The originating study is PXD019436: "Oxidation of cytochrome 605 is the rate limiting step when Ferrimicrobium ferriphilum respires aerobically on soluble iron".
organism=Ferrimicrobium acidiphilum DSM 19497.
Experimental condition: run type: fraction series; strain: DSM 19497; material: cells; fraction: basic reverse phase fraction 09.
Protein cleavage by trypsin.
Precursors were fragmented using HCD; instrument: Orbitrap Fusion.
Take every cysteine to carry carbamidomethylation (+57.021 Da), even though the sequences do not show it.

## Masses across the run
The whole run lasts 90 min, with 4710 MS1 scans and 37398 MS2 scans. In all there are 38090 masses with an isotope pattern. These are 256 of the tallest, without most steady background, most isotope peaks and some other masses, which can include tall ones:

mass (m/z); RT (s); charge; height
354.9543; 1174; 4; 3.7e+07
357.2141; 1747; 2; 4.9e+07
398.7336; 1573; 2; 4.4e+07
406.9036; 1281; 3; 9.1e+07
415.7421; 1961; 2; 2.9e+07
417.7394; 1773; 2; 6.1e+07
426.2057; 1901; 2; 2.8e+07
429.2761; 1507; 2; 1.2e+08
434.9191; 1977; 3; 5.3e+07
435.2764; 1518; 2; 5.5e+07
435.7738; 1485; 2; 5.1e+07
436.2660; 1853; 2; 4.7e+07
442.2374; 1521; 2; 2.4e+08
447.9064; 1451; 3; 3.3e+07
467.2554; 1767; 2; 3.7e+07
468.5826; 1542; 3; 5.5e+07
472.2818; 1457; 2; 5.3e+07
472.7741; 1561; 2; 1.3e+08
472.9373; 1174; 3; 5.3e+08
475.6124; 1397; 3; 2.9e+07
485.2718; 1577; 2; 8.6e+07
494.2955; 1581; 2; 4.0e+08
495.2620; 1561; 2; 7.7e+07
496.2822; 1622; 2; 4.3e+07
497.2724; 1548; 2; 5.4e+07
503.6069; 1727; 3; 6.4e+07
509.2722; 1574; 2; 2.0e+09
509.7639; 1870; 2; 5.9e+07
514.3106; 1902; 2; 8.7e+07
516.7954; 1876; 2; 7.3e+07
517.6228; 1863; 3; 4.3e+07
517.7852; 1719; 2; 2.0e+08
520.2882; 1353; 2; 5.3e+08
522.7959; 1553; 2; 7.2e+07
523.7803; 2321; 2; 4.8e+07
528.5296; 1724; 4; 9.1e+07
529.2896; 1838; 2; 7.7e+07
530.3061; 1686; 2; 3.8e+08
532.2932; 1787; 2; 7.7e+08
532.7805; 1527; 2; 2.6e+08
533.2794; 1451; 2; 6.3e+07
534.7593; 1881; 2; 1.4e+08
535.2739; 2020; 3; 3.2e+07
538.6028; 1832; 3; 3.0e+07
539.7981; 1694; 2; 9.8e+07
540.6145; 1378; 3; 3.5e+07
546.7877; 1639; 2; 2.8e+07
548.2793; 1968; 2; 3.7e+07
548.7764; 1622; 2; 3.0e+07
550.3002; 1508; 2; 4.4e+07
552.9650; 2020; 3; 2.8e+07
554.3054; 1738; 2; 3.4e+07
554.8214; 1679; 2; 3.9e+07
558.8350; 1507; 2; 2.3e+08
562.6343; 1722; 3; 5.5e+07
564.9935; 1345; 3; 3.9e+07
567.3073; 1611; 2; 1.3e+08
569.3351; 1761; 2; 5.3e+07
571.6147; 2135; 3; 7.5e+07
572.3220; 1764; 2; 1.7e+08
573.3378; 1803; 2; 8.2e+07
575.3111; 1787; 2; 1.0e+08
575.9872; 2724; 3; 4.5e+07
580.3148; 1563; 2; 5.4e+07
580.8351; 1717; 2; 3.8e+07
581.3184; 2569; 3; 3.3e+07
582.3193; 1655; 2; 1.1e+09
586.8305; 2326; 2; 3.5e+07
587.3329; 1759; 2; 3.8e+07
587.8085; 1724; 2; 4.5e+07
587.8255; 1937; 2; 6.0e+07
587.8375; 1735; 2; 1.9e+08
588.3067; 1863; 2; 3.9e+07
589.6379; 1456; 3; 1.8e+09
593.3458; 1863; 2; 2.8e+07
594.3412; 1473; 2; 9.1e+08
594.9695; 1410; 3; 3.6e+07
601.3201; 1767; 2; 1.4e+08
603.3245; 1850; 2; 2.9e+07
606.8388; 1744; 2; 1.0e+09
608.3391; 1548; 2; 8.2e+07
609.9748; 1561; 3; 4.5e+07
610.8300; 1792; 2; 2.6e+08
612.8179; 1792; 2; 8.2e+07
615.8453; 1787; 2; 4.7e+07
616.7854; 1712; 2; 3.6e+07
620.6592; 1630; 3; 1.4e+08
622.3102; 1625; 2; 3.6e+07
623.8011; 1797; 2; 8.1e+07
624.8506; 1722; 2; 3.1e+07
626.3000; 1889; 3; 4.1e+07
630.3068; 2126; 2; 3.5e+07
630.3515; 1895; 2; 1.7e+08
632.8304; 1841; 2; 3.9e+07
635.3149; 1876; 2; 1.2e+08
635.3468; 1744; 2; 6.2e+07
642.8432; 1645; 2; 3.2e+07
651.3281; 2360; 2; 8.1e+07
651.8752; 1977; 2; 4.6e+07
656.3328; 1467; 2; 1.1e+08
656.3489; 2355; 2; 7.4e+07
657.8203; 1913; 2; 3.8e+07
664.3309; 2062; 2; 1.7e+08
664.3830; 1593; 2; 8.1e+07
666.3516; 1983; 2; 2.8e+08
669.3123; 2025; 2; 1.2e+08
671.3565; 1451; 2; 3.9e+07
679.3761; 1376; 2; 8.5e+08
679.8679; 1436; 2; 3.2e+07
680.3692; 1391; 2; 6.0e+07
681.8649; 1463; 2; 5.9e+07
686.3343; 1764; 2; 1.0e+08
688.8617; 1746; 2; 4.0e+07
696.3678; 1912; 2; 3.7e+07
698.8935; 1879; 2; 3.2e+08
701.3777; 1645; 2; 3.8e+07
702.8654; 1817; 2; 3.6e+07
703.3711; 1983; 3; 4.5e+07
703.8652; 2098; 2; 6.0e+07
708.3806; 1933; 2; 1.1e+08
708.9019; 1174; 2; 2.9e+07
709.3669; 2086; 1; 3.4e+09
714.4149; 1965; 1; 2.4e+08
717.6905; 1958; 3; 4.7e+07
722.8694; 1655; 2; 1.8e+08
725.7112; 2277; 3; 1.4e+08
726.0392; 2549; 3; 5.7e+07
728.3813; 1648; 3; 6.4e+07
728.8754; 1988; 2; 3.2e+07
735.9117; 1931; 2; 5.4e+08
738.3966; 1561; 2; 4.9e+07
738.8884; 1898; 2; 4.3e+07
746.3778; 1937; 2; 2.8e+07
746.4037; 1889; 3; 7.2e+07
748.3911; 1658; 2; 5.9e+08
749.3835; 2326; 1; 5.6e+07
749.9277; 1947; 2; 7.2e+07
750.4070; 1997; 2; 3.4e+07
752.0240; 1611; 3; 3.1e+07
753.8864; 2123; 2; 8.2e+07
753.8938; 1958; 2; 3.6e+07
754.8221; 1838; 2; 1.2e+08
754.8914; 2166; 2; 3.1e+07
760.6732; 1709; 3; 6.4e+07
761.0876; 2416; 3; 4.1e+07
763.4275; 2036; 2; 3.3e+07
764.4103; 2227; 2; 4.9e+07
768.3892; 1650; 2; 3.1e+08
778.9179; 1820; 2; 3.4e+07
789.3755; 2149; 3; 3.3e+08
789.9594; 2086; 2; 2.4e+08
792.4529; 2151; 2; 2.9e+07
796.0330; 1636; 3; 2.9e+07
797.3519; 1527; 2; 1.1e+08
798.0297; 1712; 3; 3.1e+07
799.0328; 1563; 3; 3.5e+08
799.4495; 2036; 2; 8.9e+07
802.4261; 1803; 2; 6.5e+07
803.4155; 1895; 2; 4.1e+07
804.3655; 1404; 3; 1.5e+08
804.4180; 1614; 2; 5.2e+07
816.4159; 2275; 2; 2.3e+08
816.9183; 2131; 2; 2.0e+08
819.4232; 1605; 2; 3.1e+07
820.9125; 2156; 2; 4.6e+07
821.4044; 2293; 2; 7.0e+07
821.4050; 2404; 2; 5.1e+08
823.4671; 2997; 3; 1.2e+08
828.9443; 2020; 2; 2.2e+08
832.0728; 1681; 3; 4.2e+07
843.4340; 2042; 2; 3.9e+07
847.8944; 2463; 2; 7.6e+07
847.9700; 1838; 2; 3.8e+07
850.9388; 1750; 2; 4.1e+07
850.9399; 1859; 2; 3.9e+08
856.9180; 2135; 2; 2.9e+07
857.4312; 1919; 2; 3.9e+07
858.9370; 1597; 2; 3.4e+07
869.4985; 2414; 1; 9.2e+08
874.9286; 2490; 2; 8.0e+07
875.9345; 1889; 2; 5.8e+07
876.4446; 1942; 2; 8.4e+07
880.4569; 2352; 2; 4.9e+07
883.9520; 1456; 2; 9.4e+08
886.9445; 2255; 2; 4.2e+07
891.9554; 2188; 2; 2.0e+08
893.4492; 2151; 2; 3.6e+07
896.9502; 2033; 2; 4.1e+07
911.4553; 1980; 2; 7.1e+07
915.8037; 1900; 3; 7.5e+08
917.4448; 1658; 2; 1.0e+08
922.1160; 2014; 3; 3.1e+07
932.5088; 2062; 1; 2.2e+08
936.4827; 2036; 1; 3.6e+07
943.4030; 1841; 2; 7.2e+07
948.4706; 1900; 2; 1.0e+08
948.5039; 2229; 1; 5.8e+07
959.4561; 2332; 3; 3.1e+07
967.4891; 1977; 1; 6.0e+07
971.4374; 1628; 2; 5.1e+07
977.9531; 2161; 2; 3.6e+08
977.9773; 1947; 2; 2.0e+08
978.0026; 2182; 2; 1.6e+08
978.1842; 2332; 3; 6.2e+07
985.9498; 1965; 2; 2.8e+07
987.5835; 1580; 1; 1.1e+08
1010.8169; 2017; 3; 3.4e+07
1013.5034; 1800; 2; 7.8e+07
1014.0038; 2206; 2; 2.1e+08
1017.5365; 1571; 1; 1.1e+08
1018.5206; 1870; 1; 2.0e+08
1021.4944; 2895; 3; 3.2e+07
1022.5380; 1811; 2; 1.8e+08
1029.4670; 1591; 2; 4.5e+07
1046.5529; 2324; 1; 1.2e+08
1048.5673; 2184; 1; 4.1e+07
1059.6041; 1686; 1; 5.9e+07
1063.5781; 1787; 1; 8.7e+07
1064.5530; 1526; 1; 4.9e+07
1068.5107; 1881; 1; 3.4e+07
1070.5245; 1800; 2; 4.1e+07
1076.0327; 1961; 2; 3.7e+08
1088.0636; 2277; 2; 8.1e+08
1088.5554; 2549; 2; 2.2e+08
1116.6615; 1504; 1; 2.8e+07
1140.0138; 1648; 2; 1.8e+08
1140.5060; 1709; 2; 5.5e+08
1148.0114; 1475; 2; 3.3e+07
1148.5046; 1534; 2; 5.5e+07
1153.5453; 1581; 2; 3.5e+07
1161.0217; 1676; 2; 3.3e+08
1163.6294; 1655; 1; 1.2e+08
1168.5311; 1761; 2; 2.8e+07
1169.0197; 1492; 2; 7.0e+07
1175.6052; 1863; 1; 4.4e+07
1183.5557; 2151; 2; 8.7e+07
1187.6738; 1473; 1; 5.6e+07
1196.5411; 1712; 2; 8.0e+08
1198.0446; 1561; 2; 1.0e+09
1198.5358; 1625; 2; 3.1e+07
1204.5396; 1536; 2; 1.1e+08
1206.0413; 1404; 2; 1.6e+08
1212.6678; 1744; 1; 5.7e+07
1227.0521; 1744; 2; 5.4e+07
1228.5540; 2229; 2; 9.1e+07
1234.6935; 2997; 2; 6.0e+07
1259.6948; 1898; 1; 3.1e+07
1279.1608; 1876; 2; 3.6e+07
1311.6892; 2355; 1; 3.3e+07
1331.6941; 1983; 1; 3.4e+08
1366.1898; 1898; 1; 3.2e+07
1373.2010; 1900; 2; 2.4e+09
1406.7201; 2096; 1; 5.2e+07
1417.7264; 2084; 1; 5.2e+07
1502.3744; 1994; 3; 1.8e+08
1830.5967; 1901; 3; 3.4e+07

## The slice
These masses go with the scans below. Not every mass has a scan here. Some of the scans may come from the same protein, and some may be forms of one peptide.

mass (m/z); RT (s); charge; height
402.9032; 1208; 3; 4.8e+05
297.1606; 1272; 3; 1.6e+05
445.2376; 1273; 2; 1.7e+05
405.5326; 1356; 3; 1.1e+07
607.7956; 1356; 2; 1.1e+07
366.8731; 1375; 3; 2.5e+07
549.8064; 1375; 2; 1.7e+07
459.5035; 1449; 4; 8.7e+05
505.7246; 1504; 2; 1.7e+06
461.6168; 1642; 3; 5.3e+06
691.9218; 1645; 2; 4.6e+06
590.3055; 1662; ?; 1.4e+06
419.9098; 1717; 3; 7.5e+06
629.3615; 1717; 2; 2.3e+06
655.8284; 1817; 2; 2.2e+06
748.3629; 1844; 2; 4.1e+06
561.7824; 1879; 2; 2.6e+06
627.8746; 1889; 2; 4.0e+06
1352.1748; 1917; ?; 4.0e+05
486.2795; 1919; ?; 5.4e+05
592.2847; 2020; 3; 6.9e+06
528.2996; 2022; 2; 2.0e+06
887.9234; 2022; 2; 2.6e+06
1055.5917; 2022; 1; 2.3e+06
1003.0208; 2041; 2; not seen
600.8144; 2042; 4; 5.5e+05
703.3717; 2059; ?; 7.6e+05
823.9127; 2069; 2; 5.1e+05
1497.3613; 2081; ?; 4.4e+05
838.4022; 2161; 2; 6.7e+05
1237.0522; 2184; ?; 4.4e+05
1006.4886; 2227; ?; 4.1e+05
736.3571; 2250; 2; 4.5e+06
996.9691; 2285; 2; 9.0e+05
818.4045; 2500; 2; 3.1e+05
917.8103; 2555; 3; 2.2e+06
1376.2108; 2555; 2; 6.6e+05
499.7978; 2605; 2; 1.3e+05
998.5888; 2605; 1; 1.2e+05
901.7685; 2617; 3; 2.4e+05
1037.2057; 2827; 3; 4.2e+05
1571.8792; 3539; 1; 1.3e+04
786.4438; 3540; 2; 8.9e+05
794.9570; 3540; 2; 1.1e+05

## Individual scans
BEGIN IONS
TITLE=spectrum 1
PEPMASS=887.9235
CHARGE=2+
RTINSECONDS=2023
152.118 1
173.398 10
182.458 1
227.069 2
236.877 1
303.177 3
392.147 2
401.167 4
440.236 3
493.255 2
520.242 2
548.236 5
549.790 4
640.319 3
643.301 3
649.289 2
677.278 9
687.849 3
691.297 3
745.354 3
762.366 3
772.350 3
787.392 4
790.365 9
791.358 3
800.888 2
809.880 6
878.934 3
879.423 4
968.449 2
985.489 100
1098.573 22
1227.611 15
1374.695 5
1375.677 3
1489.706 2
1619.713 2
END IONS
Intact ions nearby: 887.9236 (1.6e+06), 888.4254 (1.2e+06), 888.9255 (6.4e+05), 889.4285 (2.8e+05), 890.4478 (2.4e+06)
Peak annotations:
mz,ion
303.177,y2
440.236,y3
640.319,y5
787.392,y6
985.489,y8
493.255,y8++
1098.573,y9
549.790,y9++
1227.611,y10
1374.695,y11
687.849,y11++
1489.706,y12
745.354,y12++
809.880,y13++
401.167,b4
548.236,b5
677.278,b6
790.365,b7
968.449,y8-NH3
800.888,y13-H2O++
772.350,b7-H2O
520.242,a5
649.289,a6
762.366,a7
878.934,prec-H2O++
879.423,prec-NH3++
392.147,int(EDF)
Candidates, best first:
  GVEDFELPTFAEHQR - secure, 99%
Protein: Serine--tRNA ligase (serS, A0A0D8FR43)

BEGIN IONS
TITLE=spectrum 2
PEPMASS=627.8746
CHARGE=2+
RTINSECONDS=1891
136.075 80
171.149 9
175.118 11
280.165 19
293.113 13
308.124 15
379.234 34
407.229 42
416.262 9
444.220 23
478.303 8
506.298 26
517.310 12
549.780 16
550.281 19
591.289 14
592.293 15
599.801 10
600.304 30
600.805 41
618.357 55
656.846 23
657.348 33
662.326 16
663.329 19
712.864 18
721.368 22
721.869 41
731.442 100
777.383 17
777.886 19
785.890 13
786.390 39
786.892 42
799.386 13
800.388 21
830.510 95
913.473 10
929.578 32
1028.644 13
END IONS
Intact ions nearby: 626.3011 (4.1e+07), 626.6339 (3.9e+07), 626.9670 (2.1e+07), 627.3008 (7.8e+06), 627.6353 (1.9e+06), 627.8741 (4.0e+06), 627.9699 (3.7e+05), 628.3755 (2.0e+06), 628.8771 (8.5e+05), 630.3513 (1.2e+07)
Peak annotations:
mz,ion
175.118,y1
416.262,y4
517.310,y5
618.357,y6
731.442,y7
830.510,y8
929.578,y9
1028.644,y10
407.229,b4-H2O
506.298,b5-H2O
Candidates, best first:
  EPVVVITTGALR - secure, 99%
Protein: Protease HtpX (htpX, A0A0D8FXM4)
Probably mixed in: SGYEELTGQLHAFPGDR (3+), giving b3 308.124, y4 444.220, y5 591.289, y6 662.326, y7 799.386

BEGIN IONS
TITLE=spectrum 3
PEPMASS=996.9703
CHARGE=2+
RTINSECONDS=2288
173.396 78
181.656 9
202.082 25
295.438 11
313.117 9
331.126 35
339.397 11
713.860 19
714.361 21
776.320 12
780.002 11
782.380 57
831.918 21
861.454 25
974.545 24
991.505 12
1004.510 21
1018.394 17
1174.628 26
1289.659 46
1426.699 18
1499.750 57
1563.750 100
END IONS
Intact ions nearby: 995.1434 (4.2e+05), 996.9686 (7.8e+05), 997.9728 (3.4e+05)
Peak annotations:
mz,ion
1004.510,y8
1563.750,y13
782.380,y13++
831.918,y14++
202.082,b2
331.126,b3
1499.750,y13-CH4SO
313.117,b3-H2O
Candidates, best first:
  NSEVPSM[Oxidation]DLSEIQSWVR - probable, 90%
Protein: glycine dehydrogenase (aminomethyl-transferring) (gcvPB, A0A0D8FXH1)

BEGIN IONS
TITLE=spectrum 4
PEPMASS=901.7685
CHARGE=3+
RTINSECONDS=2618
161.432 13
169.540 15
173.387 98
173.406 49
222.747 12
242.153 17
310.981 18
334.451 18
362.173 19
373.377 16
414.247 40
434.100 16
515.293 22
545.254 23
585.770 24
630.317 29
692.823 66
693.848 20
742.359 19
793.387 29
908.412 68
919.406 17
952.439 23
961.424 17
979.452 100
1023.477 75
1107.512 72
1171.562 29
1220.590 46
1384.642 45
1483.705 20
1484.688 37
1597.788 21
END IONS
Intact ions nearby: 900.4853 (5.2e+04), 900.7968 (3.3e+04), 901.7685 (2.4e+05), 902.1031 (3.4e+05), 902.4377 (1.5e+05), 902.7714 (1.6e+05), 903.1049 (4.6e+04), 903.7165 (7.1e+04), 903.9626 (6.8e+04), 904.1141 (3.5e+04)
Peak annotations:
mz,ion
414.247,y4
515.293,y5
630.317,y6
793.387,y7
908.412,y8
979.452,y9
1107.512,y10
1220.590,y11
952.439,b9
1023.477,b10
585.770,b11++
1384.642,b13
692.823,b13++
1483.705,b14
742.359,b14++
545.254,y10-H2O++
242.153,int(LQ)
362.173,int(FVD)
Candidates, best first:
  EAVTN[Deamidated]HDLAAFVDVLQADYDTPAAR - probable, 85%
Protein: Adenylosuccinate lyase (purB, A0A0D8FWF8)

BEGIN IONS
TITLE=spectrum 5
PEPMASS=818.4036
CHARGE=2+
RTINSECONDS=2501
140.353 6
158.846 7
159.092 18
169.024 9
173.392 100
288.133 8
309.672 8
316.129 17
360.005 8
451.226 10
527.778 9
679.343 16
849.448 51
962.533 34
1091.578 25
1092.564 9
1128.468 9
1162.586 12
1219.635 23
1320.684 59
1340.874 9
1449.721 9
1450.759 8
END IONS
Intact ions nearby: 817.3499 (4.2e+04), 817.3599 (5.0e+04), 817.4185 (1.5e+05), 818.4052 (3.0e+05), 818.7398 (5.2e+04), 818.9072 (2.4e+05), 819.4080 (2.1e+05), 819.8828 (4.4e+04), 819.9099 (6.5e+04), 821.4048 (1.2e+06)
Peak annotations:
mz,ion
679.343,y5
849.448,y7
962.533,y8
1091.578,y9
1219.635,y11
1320.684,y12
1449.721,y13
316.129,b2
288.133,a2
159.092,Imm-W
Candidates, best first:
  WETGAELGILDFER - secure, 99%
Protein: Serine--tRNA ligase (serS, A0A0D8FR43)

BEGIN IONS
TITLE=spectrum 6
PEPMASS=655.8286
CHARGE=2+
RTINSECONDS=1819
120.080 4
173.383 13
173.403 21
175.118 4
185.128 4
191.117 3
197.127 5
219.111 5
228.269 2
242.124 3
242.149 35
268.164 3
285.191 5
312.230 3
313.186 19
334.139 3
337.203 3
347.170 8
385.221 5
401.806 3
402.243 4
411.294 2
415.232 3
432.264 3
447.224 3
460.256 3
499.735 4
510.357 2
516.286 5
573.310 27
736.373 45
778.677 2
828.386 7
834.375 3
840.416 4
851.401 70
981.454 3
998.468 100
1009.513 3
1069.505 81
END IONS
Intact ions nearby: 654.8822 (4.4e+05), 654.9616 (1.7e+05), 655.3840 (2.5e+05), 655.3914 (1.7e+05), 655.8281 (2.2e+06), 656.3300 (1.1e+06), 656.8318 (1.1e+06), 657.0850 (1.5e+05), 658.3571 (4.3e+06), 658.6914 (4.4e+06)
Peak annotations:
mz,ion
175.118,y1
402.243,y3
516.286,y4
573.310,y5
736.373,y6
851.401,y7
998.468,y8
499.735,y8++
1069.505,y9
242.149,b3
313.186,b4
460.256,b5
385.221,y3-NH3
834.375,y7-NH3
981.454,y8-NH3
285.191,a4
185.128,int(AI)
191.117,int(AF-CO)
219.111,int(AF)
334.139,int(AFD)
447.224,int(IAFD)
120.080,Imm-F
Candidates, best first:
  GAIAFDYGNNIR - secure, 99%
Protein: Urocanate hydratase (hutU, A0A0D8FVF6)

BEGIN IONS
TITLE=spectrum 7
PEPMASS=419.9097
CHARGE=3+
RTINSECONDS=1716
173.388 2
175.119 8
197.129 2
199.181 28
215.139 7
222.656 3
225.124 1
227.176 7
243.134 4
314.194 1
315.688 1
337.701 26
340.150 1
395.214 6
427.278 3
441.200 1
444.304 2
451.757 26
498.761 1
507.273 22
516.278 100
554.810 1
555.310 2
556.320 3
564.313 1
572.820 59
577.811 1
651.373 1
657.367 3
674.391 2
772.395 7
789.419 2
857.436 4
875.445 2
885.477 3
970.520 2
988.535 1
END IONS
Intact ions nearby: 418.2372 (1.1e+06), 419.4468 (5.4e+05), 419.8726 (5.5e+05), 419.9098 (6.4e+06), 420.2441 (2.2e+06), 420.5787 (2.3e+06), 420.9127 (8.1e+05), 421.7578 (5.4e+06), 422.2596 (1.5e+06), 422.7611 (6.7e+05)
Peak annotations:
mz,ion
175.119,y1
444.304,y3
222.656,y3++
674.391,y5
337.701,y5++
789.419,y6
395.214,y6++
451.757,y7++
516.278,y8++
572.820,y9++
227.176,b2
314.194,y2-NH3
427.278,y3-NH3
556.320,y4-NH3
657.367,y5-NH3
772.395,y6-NH3
885.477,y7-NH3
507.273,y8-H2O++
199.181,a2
215.139,int(LE-CO)
225.124,int(LE-H2O)
243.134,int(LE)
Candidates, best first:
  LLELDTELRR - secure, 99%
Protein: Serine--tRNA ligase (serS, A0A0D8FR43)

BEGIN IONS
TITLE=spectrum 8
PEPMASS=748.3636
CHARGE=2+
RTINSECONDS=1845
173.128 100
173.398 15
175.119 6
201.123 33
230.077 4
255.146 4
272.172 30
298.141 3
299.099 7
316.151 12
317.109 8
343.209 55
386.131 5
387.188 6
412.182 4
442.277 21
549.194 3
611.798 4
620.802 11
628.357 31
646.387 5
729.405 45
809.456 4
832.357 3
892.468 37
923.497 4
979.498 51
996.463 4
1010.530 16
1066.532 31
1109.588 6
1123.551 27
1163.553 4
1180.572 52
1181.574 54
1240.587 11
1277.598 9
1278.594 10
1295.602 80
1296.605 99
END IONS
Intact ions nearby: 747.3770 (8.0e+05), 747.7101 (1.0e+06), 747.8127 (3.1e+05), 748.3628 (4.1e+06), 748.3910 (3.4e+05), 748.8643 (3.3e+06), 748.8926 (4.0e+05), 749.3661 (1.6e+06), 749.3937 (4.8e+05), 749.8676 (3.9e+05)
Peak annotations:
mz,ion
175.119,y1
272.172,y2
343.209,y3
442.277,y4
628.357,y5
729.405,y6
892.468,y7
979.498,y8
1066.532,y9
1123.551,y10
1180.572,y11
1295.602,y12
201.123,b2
316.151,b3
255.146,y2-NH3
1163.553,y11-NH3
1277.598,y12-H2O
298.141,b3-H2O
412.182,b5-H2O
173.128,a2
230.077,int(DGG)
317.109,int(DGGS)
1181.574,y11 isotope
1278.594,y12-H2O isotope
1296.605,y12 isotope
Candidates, best first:
  SLDGGSSYTWVAPR - secure, 99%
Protein: glycine dehydrogenase (aminomethyl-transferring) (gcvPB, A0A0D8FXH1)

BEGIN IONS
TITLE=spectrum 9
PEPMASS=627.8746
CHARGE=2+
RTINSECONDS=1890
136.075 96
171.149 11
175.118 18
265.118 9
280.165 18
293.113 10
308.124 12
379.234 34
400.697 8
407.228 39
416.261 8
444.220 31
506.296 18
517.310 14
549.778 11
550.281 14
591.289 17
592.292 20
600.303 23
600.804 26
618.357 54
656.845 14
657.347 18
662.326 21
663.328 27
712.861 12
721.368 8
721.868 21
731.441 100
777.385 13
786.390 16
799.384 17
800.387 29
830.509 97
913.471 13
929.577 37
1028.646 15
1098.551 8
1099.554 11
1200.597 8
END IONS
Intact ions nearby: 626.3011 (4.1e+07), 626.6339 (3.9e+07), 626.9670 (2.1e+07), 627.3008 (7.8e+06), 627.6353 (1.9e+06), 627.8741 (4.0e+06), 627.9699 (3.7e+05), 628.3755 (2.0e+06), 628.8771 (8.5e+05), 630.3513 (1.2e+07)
The same precursor as scan 2 and at about the same time. Shared peaks include that scan's y1, y4, y5, y6, y7, y8, y9 and y10.
Peak annotations:
mz,ion
175.118,y1
416.261,y4
517.310,y5
618.357,y6
731.441,y7
830.509,y8
929.577,y9
1028.646,y10
407.228,b4-H2O
506.296,b5-H2O
Candidates, best first:
  EPVVVITTGALR - secure, 99%
Protein: Protease HtpX (htpX, A0A0D8FXM4)
Probably mixed in: SGYEELTGQLHAFPGDR (3+), giving b3 308.124, y4 444.220, y5 591.289, y6 662.326, y7 799.384

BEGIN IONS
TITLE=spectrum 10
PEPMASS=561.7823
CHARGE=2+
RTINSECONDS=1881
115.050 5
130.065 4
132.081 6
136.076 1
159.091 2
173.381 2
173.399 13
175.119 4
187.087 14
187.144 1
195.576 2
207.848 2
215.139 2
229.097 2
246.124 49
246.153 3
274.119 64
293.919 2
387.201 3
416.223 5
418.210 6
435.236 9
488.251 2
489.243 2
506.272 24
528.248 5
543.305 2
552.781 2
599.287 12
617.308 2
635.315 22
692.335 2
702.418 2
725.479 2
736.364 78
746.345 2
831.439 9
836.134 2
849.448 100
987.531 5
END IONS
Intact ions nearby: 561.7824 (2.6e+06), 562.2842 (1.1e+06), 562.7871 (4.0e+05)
Peak annotations:
mz,ion
175.119,y1
435.236,y3
506.272,y4
635.315,y5
736.364,y6
849.448,y7
274.119,b2
387.201,b3
488.251,b4
418.210,y3-NH3
489.243,y4-NH3
617.308,y5-H2O
831.439,y7-H2O
416.223,y7-H2O++
599.287,b5-H2O
246.124,a2
552.781,prec-H2O++
187.144,int(LT-CO)
215.139,int(LT)
136.076,Imm-Y
159.091,Imm-W
Candidates, best first:
  SWLTEAPYR - secure, 99%
Protein: Urocanate hydratase (hutU, A0A0D8FVF6)

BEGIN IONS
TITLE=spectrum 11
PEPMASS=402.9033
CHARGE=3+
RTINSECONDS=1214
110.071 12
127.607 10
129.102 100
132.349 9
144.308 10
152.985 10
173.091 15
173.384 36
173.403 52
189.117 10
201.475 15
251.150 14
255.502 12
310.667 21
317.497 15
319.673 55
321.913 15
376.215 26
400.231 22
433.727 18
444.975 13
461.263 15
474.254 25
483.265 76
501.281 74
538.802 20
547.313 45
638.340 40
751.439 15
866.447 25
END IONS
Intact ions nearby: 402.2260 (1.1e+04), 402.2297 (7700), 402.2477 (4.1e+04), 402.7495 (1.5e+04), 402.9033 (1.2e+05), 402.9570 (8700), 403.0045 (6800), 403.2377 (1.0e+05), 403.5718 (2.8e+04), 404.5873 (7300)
Peak annotations:
mz,ion
173.091,y2
400.231,y4
501.281,y5
638.340,y6
319.673,y6++
376.215,y7++
866.447,y8
433.727,y8++
483.265,y9++
547.313,y10++
310.667,y6-H2O++
474.254,y9-H2O++
538.802,y10-NH3++
251.150,int(IH)
110.071,Imm-H
Candidates, best first:
  LKVDIHTARPG - secure, 99%
Protein: Small ribosomal subunit protein uS3 (rpsC, A0A0D8FWT4)

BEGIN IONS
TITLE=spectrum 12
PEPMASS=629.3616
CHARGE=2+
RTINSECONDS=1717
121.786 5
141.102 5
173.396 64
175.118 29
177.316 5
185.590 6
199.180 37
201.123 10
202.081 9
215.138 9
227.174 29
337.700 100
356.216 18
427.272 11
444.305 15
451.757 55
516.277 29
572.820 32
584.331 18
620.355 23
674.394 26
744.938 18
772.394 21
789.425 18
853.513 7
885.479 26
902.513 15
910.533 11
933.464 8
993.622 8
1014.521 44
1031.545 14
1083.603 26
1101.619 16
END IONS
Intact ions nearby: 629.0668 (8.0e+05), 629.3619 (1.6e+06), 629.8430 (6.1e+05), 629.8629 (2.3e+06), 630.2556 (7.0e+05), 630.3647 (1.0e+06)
Same neutral mass as scan 7, at another charge and at about the same time. Shared peaks include that scan's y1, y3, y5, y5++, y6, y7++, y8++ and y9++.
Peak annotations:
mz,ion
175.118,y1
444.305,y3
674.394,y5
337.700,y5++
789.425,y6
902.513,y7
451.757,y7++
1031.545,y8
516.277,y8++
572.820,y9++
227.174,b2
356.216,b3
584.331,b5
1083.603,b9
427.272,y3-NH3
772.394,y6-NH3
885.479,y7-NH3
1014.521,y8-NH3
199.180,a2
620.355,prec-H2O++
Candidates, best first:
  LLELDTELRR - secure, 99%
Protein: Serine--tRNA ligase (serS, A0A0D8FR43)

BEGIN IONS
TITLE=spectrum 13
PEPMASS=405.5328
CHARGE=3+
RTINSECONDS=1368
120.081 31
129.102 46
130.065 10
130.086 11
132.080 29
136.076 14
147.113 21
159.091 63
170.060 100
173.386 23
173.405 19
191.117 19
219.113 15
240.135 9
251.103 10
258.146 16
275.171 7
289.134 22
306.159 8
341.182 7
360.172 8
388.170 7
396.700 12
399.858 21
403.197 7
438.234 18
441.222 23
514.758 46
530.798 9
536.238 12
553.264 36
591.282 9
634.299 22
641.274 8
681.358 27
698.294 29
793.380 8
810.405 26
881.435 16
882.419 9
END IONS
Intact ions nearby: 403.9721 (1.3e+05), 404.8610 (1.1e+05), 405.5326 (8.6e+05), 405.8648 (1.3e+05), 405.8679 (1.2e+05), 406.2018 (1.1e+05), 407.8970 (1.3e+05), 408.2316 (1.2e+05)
Peak annotations:
mz,ion
147.113,y1
275.171,y2
438.234,y3
553.264,y4
681.358,y5
341.182,y5++
810.405,y6
881.435,y7
441.222,y7++
514.758,y8++
129.102,y1-H2O
130.086,y1-NH3
258.146,y2-NH3
536.238,y4-NH3
793.380,y6-NH3
396.700,y6-H2O++
306.159,a2
399.858,prec-NH3+++
191.117,int(FA-CO)
219.113,int(FA)
120.081,Imm-F
136.076,Imm-Y
159.091,Imm-W
Candidates, best first:
  WFAEKDYQK - secure, 99%
Protein: Small ribosomal subunit protein uS3 (rpsC, A0A0D8FWT4)

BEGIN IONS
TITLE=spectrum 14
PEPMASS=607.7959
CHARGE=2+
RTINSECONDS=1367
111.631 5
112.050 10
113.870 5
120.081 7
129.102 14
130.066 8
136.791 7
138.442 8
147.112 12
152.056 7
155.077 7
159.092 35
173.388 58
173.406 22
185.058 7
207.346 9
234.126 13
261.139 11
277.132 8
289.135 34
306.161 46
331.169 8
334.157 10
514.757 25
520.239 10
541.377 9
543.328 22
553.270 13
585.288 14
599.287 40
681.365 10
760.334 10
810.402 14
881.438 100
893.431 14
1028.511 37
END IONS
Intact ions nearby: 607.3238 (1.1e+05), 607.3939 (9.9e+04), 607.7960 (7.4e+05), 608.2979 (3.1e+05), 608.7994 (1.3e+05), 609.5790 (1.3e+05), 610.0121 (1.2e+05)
Same neutral mass as scan 13, in a different charge state and at about the same time. The peaks in common include that scan's y1, y4, y5, y6, y7 and y8++.
Peak annotations:
mz,ion
147.112,y1
553.270,y4
277.132,y4++
681.365,y5
810.402,y6
881.438,y7
1028.511,y8
514.757,y8++
334.157,b2
129.102,y1-H2O
760.334,b6-NH3
306.161,a2
599.287,prec-NH3++
120.081,Imm-F
159.092,Imm-W
Candidates, best first:
  WFAEKDYQK - secure, 99%
Protein: Small ribosomal subunit protein uS3 (rpsC, A0A0D8FWT4)

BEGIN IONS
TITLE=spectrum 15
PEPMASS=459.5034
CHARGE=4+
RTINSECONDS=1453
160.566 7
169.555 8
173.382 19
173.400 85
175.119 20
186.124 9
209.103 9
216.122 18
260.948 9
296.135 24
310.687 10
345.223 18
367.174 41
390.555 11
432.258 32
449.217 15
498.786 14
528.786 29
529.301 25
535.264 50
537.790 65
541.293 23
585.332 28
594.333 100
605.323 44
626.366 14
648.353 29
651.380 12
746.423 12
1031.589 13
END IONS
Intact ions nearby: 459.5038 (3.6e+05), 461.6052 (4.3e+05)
Peak annotations:
mz,ion
175.119,y1
345.223,y3
432.258,y4
626.366,y6
537.790,y9++
594.333,y10++
296.135,b3
367.174,b4
535.264,b6
648.353,b7
605.323,b11++
528.786,y9-H2O++
585.332,y10-H2O++
209.103,int(AH)
449.217,int(YRE)
Candidates, best first:
  SAHAPALLYREPPSAVR - secure, 99%
Protein: Ribonuclease G (rng, A0A0D8FY37)

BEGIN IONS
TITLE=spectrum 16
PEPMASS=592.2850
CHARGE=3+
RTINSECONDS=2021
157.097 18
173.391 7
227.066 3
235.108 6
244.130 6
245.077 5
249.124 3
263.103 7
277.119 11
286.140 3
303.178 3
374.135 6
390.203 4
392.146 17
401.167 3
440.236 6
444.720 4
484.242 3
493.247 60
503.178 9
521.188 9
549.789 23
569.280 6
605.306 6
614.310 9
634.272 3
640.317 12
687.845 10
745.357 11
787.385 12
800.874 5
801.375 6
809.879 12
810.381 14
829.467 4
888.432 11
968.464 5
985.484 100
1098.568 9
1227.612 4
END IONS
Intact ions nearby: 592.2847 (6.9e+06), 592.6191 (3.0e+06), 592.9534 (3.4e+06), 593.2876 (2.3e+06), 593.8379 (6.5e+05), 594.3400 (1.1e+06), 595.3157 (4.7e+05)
The same neutral mass as scan 1, in a different charge state and at about the same time. The peaks in common include scan 1's y8, y8++, y9, y9++, y10, y11++, y12++ and y13++.
Peak annotations:
mz,ion
303.178,y2
440.236,y3
569.280,y4
640.317,y5
787.385,y6
888.432,y7
444.720,y7++
985.484,y8
493.247,y8++
1098.568,y9
549.789,y9++
1227.612,y10
614.310,y10++
687.845,y11++
745.357,y12++
809.879,y13++
157.097,b2
286.140,b3
401.167,b4
800.874,b14++
968.464,y8-NH3
484.242,y8-H2O++
605.306,y10-H2O++
227.066,int(ED-H2O)
235.108,int(DF-CO)
245.077,int(ED)
249.124,int(TF)
263.103,int(DF)
277.119,int(FE)
374.135,int(EDF-H2O)
390.203,int(FEL)
392.146,int(EDF)
521.188,int(EDFE)
801.375,b14++ isotope
810.381,y13++ isotope
Candidates, best first:
  GVEDFELPTFAEHQR - secure, 99%
Protein: Serine--tRNA ligase (serS, A0A0D8FR43)

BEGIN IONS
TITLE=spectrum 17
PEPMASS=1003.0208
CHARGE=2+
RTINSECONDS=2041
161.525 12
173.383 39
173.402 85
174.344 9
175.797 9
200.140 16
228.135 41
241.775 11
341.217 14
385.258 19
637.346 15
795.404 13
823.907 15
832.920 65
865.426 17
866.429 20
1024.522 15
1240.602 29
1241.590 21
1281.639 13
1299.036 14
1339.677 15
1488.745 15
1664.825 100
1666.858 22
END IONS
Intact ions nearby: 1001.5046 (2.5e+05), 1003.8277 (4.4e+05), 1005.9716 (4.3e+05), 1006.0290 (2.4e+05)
Peak annotations:
mz,ion
385.258,y3
637.346,y5
795.404,y7
1024.522,y9
1240.602,y11
1339.677,y12
1664.825,y15
832.920,y15++
228.135,b2
341.217,b3
823.907,y15-H2O++
1488.745,b14-NH3
200.140,a2
Candidates, best first:
  NIIPDLVTDQTSAHDPLR - probable, 90%
Protein: Urocanate hydratase (hutU, A0A0D8FVF6)

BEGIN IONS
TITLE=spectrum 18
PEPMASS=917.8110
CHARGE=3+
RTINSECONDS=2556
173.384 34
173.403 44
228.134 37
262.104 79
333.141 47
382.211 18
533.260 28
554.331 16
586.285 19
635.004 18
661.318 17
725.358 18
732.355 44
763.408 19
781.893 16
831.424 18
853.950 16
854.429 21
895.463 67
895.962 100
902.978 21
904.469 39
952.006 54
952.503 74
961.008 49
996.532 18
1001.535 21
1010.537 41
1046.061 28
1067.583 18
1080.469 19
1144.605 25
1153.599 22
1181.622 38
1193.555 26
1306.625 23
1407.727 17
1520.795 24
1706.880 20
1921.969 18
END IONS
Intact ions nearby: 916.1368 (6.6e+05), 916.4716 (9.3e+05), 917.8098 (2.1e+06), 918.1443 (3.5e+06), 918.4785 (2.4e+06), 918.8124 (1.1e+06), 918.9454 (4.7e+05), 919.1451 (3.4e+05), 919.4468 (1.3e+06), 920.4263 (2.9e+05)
Peak annotations:
mz,ion
262.104,y2
333.141,y3
533.260,y5
661.318,y6
732.355,y7
831.424,y8
228.134,b2
554.331,b5
1067.583,b9
1181.622,b10
1407.727,b12
1520.795,b13
1706.880,b15
853.950,b15++
904.469,b16++
961.008,b17++
1010.537,b18++
1046.061,b19++
1153.599,b21++
895.463,b16-H2O++
895.962,b16-NH3++
952.006,b17-H2O++
952.503,b17-NH3++
1001.535,b18-H2O++
1144.605,b21-H2O++
Candidates, best first:
  VQLNVEEVRNPELDATLVAQSIADQ - secure, 99%
Protein: Small ribosomal subunit protein uS3 (rpsC, A0A0D8FWT4)

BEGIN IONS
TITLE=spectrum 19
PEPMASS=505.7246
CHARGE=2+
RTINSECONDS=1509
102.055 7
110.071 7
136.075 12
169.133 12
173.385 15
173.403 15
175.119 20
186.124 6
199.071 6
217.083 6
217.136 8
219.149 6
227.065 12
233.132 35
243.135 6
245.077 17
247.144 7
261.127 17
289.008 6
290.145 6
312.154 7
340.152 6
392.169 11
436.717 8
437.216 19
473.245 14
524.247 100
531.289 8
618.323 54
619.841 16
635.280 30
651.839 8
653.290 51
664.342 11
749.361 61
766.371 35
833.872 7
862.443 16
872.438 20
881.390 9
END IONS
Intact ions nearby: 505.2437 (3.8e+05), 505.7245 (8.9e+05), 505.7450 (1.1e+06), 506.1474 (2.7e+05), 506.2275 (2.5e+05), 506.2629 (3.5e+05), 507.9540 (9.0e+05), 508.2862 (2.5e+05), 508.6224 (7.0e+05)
Peak annotations:
mz,ion
175.119,y1
290.145,y2
437.216,y3
524.247,y4
653.290,y5
766.371,y6
881.390,y7
245.077,b2
635.280,y5-H2O
227.065,b2-H2O
340.152,b3-H2O
102.055,a1
217.083,a2
243.135,int(LE)
Candidates, best first:
  EDLESFDR - secure, 99%
Protein: Ribonuclease G (rng, A0A0D8FY37)
Probably mixed in: M[Oxidation]LMSELNR (2+), giving b2 261.127, b3 392.169, y4 531.289, y5 618.323, y6 749.361, y7 862.443

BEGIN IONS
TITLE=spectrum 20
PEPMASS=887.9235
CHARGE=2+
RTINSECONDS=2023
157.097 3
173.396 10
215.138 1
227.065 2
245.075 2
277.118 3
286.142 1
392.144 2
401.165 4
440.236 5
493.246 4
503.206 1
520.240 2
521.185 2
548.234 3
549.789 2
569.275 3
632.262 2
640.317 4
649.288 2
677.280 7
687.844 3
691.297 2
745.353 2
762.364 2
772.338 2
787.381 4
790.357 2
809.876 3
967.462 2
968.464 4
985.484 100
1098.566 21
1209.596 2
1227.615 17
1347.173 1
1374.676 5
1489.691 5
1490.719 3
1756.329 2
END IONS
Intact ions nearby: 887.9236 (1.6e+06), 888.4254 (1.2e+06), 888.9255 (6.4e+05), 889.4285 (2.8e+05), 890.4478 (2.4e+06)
The same precursor as scan 1 and at about the same time. The peaks in common include scan 1's y9, y9++, y10, y11, y11++, y12, y12++ and y13++.
Peak annotations:
mz,ion
440.236,y3
569.275,y4
640.317,y5
787.381,y6
985.484,y8
493.246,y8++
1098.566,y9
549.789,y9++
1227.615,y10
1374.676,y11
687.844,y11++
1489.691,y12
745.353,y12++
809.876,y13++
157.097,b2
286.142,b3
401.165,b4
548.234,b5
677.280,b6
790.357,b7
967.462,y8-H2O
968.464,y8-NH3
1209.596,y10-H2O
772.338,b7-H2O
520.240,a5
762.364,a7
227.065,int(ED-H2O)
245.075,int(ED)
277.118,int(FE)
392.144,int(EDF)
521.185,int(EDFE)
Candidates, best first:
  GVEDFELPTFAEHQR - secure, 99%
Protein: Serine--tRNA ligase (serS, A0A0D8FR43)

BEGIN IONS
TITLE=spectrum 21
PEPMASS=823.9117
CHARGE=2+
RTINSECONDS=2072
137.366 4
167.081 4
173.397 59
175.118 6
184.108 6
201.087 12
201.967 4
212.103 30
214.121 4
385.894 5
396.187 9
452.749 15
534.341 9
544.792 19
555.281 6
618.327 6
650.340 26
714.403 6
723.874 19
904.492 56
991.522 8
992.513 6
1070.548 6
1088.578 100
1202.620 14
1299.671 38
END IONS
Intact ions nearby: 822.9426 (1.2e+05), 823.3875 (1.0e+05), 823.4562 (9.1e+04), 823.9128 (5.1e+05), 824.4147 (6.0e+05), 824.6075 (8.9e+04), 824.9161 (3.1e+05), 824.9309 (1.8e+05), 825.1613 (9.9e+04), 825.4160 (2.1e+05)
Peak annotations:
mz,ion
175.118,y1
534.341,y4
904.492,y8
452.749,y8++
991.522,y9
1088.578,y10
544.792,y10++
1202.620,y11
1299.671,y12
650.340,y12++
723.874,y13++
201.087,b2
184.108,int(PN-CO)
212.103,int(PN)
396.187,int(PNPS)
Candidates, best first:
  EAFPNPSPGTDFVIR - secure, 99%
Protein: NADPH-dependent 7-cyano-7-deazaguanine reductase (queF, A0A0D8FRC6)

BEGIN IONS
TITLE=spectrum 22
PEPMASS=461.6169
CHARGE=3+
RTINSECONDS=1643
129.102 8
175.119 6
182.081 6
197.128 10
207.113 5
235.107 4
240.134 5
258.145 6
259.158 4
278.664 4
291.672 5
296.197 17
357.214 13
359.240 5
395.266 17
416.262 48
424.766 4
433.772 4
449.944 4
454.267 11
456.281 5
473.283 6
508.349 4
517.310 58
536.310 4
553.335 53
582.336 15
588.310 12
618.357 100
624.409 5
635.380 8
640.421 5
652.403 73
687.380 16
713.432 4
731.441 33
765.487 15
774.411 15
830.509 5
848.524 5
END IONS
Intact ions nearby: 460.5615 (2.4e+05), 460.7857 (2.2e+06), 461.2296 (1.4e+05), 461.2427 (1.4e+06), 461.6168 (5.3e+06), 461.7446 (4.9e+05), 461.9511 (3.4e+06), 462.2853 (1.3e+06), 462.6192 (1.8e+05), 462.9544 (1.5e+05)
Relative to scan 2, this peptide measures about 128.09 Da heavier. Shared peaks include that scan's y1, y4, y5, y6, y7 and y8.
Peak annotations:
mz,ion
175.119,y1
359.240,y3
416.262,y4
517.310,y5
259.158,y5++
618.357,y6
731.441,y7
830.509,y8
258.145,b2
454.267,b4
553.335,b5
652.403,b6
765.487,b7
433.772,b8++
713.432,y7-H2O
240.134,b2-H2O
536.310,b5-NH3
635.380,b6-NH3
848.524,b8-H2O
424.766,b8-H2O++
624.409,a6
197.128,int(PV)
296.197,int(PVV)
395.266,int(PVVV)
508.349,int(PVVVI)
Candidates, best first:
  KEPVVVITTGALR - secure, 99%
Protein: Protease HtpX (htpX, A0A0D8FXM4)

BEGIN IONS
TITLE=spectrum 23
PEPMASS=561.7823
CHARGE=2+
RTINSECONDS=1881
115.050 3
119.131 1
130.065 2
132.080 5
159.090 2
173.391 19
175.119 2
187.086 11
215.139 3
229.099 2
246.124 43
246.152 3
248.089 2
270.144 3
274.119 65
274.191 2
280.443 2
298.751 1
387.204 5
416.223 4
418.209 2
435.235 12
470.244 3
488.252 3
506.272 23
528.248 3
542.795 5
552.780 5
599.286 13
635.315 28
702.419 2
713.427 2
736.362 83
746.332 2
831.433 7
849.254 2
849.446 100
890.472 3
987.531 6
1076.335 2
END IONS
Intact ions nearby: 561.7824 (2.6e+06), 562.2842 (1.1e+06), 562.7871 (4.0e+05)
The same precursor as scan 10 and at about the same time. Shared peaks include scan 10's b3, b4, y1, y3, y4, y5, y6 and y7.
Peak annotations:
mz,ion
175.119,y1
435.235,y3
506.272,y4
635.315,y5
736.362,y6
849.446,y7
274.119,b2
387.204,b3
488.252,b4
418.209,y3-NH3
831.433,y7-H2O
416.223,y7-H2O++
470.244,b4-H2O
599.286,b5-H2O
246.124,a2
552.780,prec-H2O++
215.139,int(LT)
159.090,Imm-W
Candidates, best first:
  SWLTEAPYR - secure, 99%
Protein: Urocanate hydratase (hutU, A0A0D8FVF6)

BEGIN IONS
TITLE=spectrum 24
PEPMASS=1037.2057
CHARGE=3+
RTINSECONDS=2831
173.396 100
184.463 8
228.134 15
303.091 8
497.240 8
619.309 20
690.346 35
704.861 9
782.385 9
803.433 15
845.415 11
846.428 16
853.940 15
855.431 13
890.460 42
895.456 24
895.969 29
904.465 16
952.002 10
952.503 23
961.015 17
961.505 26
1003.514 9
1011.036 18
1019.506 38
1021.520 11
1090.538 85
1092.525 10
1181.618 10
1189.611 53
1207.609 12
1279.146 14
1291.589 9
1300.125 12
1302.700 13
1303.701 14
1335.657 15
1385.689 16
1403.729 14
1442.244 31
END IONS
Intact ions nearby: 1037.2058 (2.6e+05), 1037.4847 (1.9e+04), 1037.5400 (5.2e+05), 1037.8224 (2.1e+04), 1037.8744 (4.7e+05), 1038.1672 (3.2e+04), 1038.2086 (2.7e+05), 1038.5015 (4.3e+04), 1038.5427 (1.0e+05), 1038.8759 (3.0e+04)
Against scan 18, this peptide measures about 358.18 Da heavier. Shared peaks include that scan's b2, b10, b15++, b16++ and b17++. Moved by the same mass: scan 18's y6 to 1019.506 (y9 here), y7 to 1090.538 (y10 here), y8 to 1189.611 (y11 here).
Peak annotations:
mz,ion
619.309,y5
690.346,y6
803.433,y7
890.460,y8
1019.506,y9
1090.538,y10
1189.611,y11
1302.700,y12
1403.729,y13
961.505,y26+++
228.134,b2
1181.618,b10
853.940,b15++
904.465,b16++
961.015,b17++
845.415,b15-NH3++
895.456,b16-H2O++
952.002,b17-H2O++
952.503,b17-NH3++
1303.701,y12 isotope
Candidates, best first:
  VQLNVEEVRNPELDATLVAQ[Deamidated]SIADQ[Deamidated]ISR - probable, 90%
Protein: Small ribosomal subunit protein uS3 (rpsC, A0A0D8FWT4)

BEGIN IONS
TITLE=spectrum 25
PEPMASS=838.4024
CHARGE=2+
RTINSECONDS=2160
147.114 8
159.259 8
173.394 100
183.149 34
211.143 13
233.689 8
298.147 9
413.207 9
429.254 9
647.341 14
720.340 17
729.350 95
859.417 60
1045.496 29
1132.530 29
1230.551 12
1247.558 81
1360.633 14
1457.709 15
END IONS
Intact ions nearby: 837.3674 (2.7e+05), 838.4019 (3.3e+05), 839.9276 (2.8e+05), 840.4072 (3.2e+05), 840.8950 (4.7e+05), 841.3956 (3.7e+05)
Peak annotations:
mz,ion
147.114,y1
429.254,y4
647.341,y6
1360.633,y12
1247.558,b11
1230.551,b11-NH3
Candidates, best first:
  SEVMEVQEPFAPGQK - probable, 90%
Protein: Adenylosuccinate lyase (purB, A0A0D8FWF8)

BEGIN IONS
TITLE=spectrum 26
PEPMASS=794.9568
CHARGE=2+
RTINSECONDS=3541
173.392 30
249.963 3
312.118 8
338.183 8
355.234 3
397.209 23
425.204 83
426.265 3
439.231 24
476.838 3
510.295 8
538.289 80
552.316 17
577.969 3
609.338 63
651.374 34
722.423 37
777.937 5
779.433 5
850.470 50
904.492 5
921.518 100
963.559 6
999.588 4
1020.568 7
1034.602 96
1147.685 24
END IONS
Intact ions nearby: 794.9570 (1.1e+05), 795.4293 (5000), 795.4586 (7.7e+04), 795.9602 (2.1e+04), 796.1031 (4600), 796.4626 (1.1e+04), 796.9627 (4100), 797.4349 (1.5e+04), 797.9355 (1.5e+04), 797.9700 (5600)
Peak annotations:
mz,ion
338.183,y2
439.231,y3
552.316,y4
609.338,y5
722.423,y6
921.518,y8
1034.602,y9
1147.685,y10
904.492,y8-NH3
312.118,b3-NH3
425.204,b4-NH3
538.289,b5-NH3
651.374,b6-NH3
779.433,b7-NH3
850.470,b8-NH3
963.559,b9-NH3
1020.568,b10-NH3
355.234,int(LLQ)
Candidates, best first:
  QAELLLQALGLTYR - secure, 99%
Protein: Serine--tRNA ligase (serS, A0A0D8FR43)

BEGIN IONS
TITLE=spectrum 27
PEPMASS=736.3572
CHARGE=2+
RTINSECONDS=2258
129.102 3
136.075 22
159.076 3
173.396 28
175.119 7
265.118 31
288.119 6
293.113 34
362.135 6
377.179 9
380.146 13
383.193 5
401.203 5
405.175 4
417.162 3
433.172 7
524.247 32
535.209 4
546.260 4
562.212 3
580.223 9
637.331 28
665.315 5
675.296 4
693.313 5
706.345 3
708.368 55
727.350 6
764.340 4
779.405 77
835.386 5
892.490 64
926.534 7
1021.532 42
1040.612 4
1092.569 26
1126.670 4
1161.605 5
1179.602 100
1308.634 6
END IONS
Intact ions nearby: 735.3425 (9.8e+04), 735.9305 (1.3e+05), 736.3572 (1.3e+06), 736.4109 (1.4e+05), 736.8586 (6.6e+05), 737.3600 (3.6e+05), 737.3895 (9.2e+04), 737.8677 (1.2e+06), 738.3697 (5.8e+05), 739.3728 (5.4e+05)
Peak annotations:
mz,ion
175.119,y1
377.179,y3
524.247,y4
637.331,y5
708.368,y6
779.405,y7
892.490,y8
1021.532,y9
1092.569,y10
1179.602,y11
1308.634,y12
293.113,b2
380.146,b3
580.223,b5
693.313,b6
764.340,b7
835.386,b8
362.135,b3-H2O
433.172,b4-H2O
562.212,b5-H2O
675.296,b6-H2O
265.118,a2
665.315,a6
727.350,prec-H2O++
159.076,int(SA)
288.119,int(ESA)
401.203,int(SAEL)
417.162,int(ESAE)
136.075,Imm-Y
Candidates, best first:
  YESAELAAIFSDR - secure, 99%
Protein: Adenylosuccinate lyase (purB, A0A0D8FWF8)

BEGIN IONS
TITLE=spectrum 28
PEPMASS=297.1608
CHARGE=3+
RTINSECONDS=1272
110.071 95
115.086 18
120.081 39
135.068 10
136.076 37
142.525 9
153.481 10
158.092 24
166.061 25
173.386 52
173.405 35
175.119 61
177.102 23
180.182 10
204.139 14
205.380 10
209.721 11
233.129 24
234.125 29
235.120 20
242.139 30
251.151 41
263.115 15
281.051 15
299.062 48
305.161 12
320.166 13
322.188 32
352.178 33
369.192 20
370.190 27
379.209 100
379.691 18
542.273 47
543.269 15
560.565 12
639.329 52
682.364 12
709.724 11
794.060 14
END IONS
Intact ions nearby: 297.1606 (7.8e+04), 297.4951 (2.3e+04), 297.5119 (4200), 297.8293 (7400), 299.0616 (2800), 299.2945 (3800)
Peak annotations:
mz,ion
175.119,y1
322.188,y2
379.209,y3
542.273,y4
639.329,y5
320.166,y5++
251.151,b2
158.092,y1-NH3
305.161,y2-NH3
235.120,int(HP)
110.071,Imm-H
120.081,Imm-F
136.076,Imm-Y
Candidates, best first:
  IHPYGFR - secure, 99%
Protein: Small ribosomal subunit protein uS3 (rpsC, A0A0D8FWT4)

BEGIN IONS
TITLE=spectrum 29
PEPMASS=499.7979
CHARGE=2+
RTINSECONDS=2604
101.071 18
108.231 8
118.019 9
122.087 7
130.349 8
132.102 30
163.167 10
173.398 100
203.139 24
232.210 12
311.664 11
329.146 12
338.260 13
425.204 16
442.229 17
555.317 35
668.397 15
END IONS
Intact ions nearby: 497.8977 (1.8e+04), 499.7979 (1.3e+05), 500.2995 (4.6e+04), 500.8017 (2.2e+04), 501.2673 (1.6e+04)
Peak annotations:
mz,ion
132.102,y1
203.139,y2
329.146,b3
442.229,b4
555.317,b5
668.397,b6
425.204,b4-NH3
101.071,a1
Candidates, best first:
  QAELLLQAL - secure, 99%
Protein: Serine--tRNA ligase (serS, A0A0D8FR43)

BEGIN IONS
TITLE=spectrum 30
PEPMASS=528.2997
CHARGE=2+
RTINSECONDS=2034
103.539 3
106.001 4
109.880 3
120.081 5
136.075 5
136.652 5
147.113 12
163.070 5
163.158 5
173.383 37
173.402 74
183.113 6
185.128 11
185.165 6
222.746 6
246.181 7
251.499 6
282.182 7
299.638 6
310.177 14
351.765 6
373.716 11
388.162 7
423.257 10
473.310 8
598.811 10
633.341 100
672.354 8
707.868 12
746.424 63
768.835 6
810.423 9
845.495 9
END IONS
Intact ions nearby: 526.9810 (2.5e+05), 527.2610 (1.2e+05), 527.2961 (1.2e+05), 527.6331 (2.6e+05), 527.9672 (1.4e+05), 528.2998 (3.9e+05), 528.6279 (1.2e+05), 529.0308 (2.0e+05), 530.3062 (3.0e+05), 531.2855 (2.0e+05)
Peak annotations:
mz,ion
147.113,y1
246.181,y2
473.310,y4
633.341,y5
746.424,y6
373.716,y6++
845.495,y7
310.177,b3
423.257,b4
810.423,b7
183.113,a2
282.182,a3
Candidates, best first:
  [Gln->pyro-Glu]-QVVICQVVK - secure, 99%
Protein: Ribonuclease G (rng, A0A0D8FY37)

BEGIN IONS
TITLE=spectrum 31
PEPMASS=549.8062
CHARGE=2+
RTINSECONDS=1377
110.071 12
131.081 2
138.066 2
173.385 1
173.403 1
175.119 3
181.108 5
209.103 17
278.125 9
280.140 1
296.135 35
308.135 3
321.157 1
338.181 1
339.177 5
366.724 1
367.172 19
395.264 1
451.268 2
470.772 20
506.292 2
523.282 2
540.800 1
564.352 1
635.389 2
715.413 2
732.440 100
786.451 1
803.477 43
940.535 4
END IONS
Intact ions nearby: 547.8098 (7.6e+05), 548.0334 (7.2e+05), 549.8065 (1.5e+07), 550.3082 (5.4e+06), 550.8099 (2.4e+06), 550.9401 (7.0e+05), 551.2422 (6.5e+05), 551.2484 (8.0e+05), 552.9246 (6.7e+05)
Relative to scan 15, the neutral mass is about 736.39 Da lighter. Shared peaks include that scan's b3, b4 and y1.
Peak annotations:
mz,ion
175.119,y1
338.181,y2
451.268,y3
564.352,y4
635.389,y5
732.440,y6
366.724,y6++
803.477,y7
940.535,y8
470.772,y8++
506.292,y9++
296.135,b3
367.172,b4
321.157,y2-NH3
715.413,y6-NH3
786.451,y7-NH3
278.125,b3-H2O
131.081,a2
339.177,a4
540.800,prec-H2O++
181.108,int(AH-CO)
209.103,int(AH)
280.140,int(AHA)
395.264,int(PALL)
110.071,Imm-H
Candidates, best first:
  SAHAPALLYR - secure, 99%
Protein: Ribonuclease G (rng, A0A0D8FY37)

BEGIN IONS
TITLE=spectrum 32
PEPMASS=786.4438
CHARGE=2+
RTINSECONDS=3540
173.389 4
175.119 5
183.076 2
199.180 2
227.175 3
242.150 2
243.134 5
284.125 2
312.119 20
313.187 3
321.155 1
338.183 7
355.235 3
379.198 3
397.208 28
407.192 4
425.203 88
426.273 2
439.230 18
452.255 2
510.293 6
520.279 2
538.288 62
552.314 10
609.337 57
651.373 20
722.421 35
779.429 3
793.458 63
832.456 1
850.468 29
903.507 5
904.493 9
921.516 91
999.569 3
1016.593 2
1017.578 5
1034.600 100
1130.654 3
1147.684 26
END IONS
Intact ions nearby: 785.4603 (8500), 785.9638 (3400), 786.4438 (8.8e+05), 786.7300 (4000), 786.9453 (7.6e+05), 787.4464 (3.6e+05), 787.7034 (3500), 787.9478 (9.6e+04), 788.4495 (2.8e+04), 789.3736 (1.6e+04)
Relative to scan 26, the neutral mass is about 17.03 Da lighter. The peaks in common include scan 26's y2, y3, y4, y5, y6, y8, y9 and y10.
Peak annotations:
mz,ion
175.119,y1
338.183,y2
439.230,y3
552.314,y4
609.337,y5
722.421,y6
793.458,y7
921.516,y8
1034.600,y9
1147.684,y10
183.076,b2
312.119,b3
425.203,b4
538.288,b5
651.373,b6
779.429,b7
850.468,b8
321.155,y2-NH3
903.507,y8-H2O
904.493,y8-NH3
452.255,y8-H2O++
1016.593,y9-H2O
1017.578,y9-NH3
1130.654,y10-NH3
407.192,b4-H2O
520.279,b5-H2O
832.456,b8-H2O
284.125,a3
397.208,a4
510.293,a5
199.180,int(LL-CO)
227.175,int(LL)
242.150,int(LQ)
243.134,int(EL)
313.187,int(LQA)
355.235,int(LLQ)
426.273,int(LLQA)
Candidates, best first:
  [Gln->pyro-Glu]-QAELLLQALGLTYR - secure, 99%
Protein: Serine--tRNA ligase (serS, A0A0D8FR43)

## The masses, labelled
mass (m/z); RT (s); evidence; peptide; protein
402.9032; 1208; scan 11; LKVDIHTARPG; rpsC
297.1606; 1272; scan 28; IHPYGFR; rpsC
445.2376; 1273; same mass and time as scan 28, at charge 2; IHPYGFR; rpsC
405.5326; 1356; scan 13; WFAEKDYQK; rpsC
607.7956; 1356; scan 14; WFAEKDYQK; rpsC
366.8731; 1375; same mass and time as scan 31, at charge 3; SAHAPALLYR; rng
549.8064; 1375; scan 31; SAHAPALLYR; rng
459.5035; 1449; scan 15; SAHAPALLYREPPSAVR; rng
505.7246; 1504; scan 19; EDLESFDR; rng
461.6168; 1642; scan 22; KEPVVVITTGALR; htpX
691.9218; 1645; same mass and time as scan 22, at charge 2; KEPVVVITTGALR; htpX
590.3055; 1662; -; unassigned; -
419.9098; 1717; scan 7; LLELDTELRR; serS
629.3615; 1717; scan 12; LLELDTELRR; serS
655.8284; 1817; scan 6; GAIAFDYGNNIR; hutU
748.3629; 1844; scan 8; SLDGGSSYTWVAPR; gcvPB
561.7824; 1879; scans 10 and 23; SWLTEAPYR; hutU
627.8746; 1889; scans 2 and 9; EPVVVITTGALR; htpX
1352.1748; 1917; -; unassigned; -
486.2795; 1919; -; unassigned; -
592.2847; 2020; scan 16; GVEDFELPTFAEHQR; serS
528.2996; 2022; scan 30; [Gln->pyro-Glu]-QVVICQVVK; rng
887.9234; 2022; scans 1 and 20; GVEDFELPTFAEHQR; serS
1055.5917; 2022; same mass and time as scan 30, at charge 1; [Gln->pyro-Glu]-QVVICQVVK; rng
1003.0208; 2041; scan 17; NIIPDLVTDQTSAHDPLR; hutU
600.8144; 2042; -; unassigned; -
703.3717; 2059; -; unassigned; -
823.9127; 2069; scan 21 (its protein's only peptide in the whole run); EAFPNPSPGTDFVIR; queF (rests on one peptide)
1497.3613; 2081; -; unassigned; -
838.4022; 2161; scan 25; SEVMEVQEPFAPGQK; purB
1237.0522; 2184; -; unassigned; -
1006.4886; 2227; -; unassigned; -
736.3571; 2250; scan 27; YESAELAAIFSDR; purB
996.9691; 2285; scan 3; NSEVPSM[Oxidation]DLSEIQSWVR; gcvPB
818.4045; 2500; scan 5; WETGAELGILDFER; serS
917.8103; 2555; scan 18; VQLNVEEVRNPELDATLVAQSIADQ; rpsC
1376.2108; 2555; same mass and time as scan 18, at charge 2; VQLNVEEVRNPELDATLVAQSIADQ; rpsC
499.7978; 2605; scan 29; QAELLLQAL; serS
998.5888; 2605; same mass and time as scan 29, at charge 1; QAELLLQAL; serS
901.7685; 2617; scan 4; EAVTN[Deamidated]HDLAAFVDVLQADYDTPAAR; purB
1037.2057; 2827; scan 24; VQLNVEEVRNPELDATLVAQ[Deamidated]SIADQ[Deamidated]ISR; rpsC
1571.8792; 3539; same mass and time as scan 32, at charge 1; [Gln->pyro-Glu]-QAELLLQALGLTYR; serS
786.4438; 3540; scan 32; [Gln->pyro-Glu]-QAELLLQALGLTYR; serS
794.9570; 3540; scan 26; QAELLLQALGLTYR; serS

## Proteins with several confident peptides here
- Scans 1, 5, 7, 12, 16, 20, 26, 29 and 32: 5 peptides of Serine--tRNA ligase (serS, A0A0D8FR43). These scans cover residues 31-40, 137-151, 155-168 and 317-330 of its 447 residues.
- Scans 2, 9 and 22: 2 peptides of Protease HtpX (htpX, A0A0D8FXM4). These scans cover residues 145-157 of its 278 residues.
- Scans 3 and 8: 2 peptides of glycine dehydrogenase (aminomethyl-transferring) (gcvPB, A0A0D8FXH1). These scans cover residues 42-58 and 321-334 of its 504 residues.
- Scans 4, 25 and 27: 3 peptides of Adenylosuccinate lyase (purB, A0A0D8FWF8). These scans cover residues 5-17, 67-91 and 250-264 of its 442 residues.
- Scans 6, 10, 17 and 23: 3 peptides of Urocanate hydratase (hutU, A0A0D8FVF6). These scans cover residues 23-31, 254-271 and 314-325 of its 554 residues.
- Scans 11, 13, 14, 18, 24 and 28: 5 peptides of Small ribosomal subunit protein uS3 (rpsC, A0A0D8FWT4). These scans cover residues 5-11, 22-30, 63-73 and 99-126 of its 294 residues.
- Scans 15, 19, 30 and 31: 4 peptides of Ribonuclease G (rng, A0A0D8FY37). These scans cover residues 180-187, 199-207 and 299-315 of its 521 residues.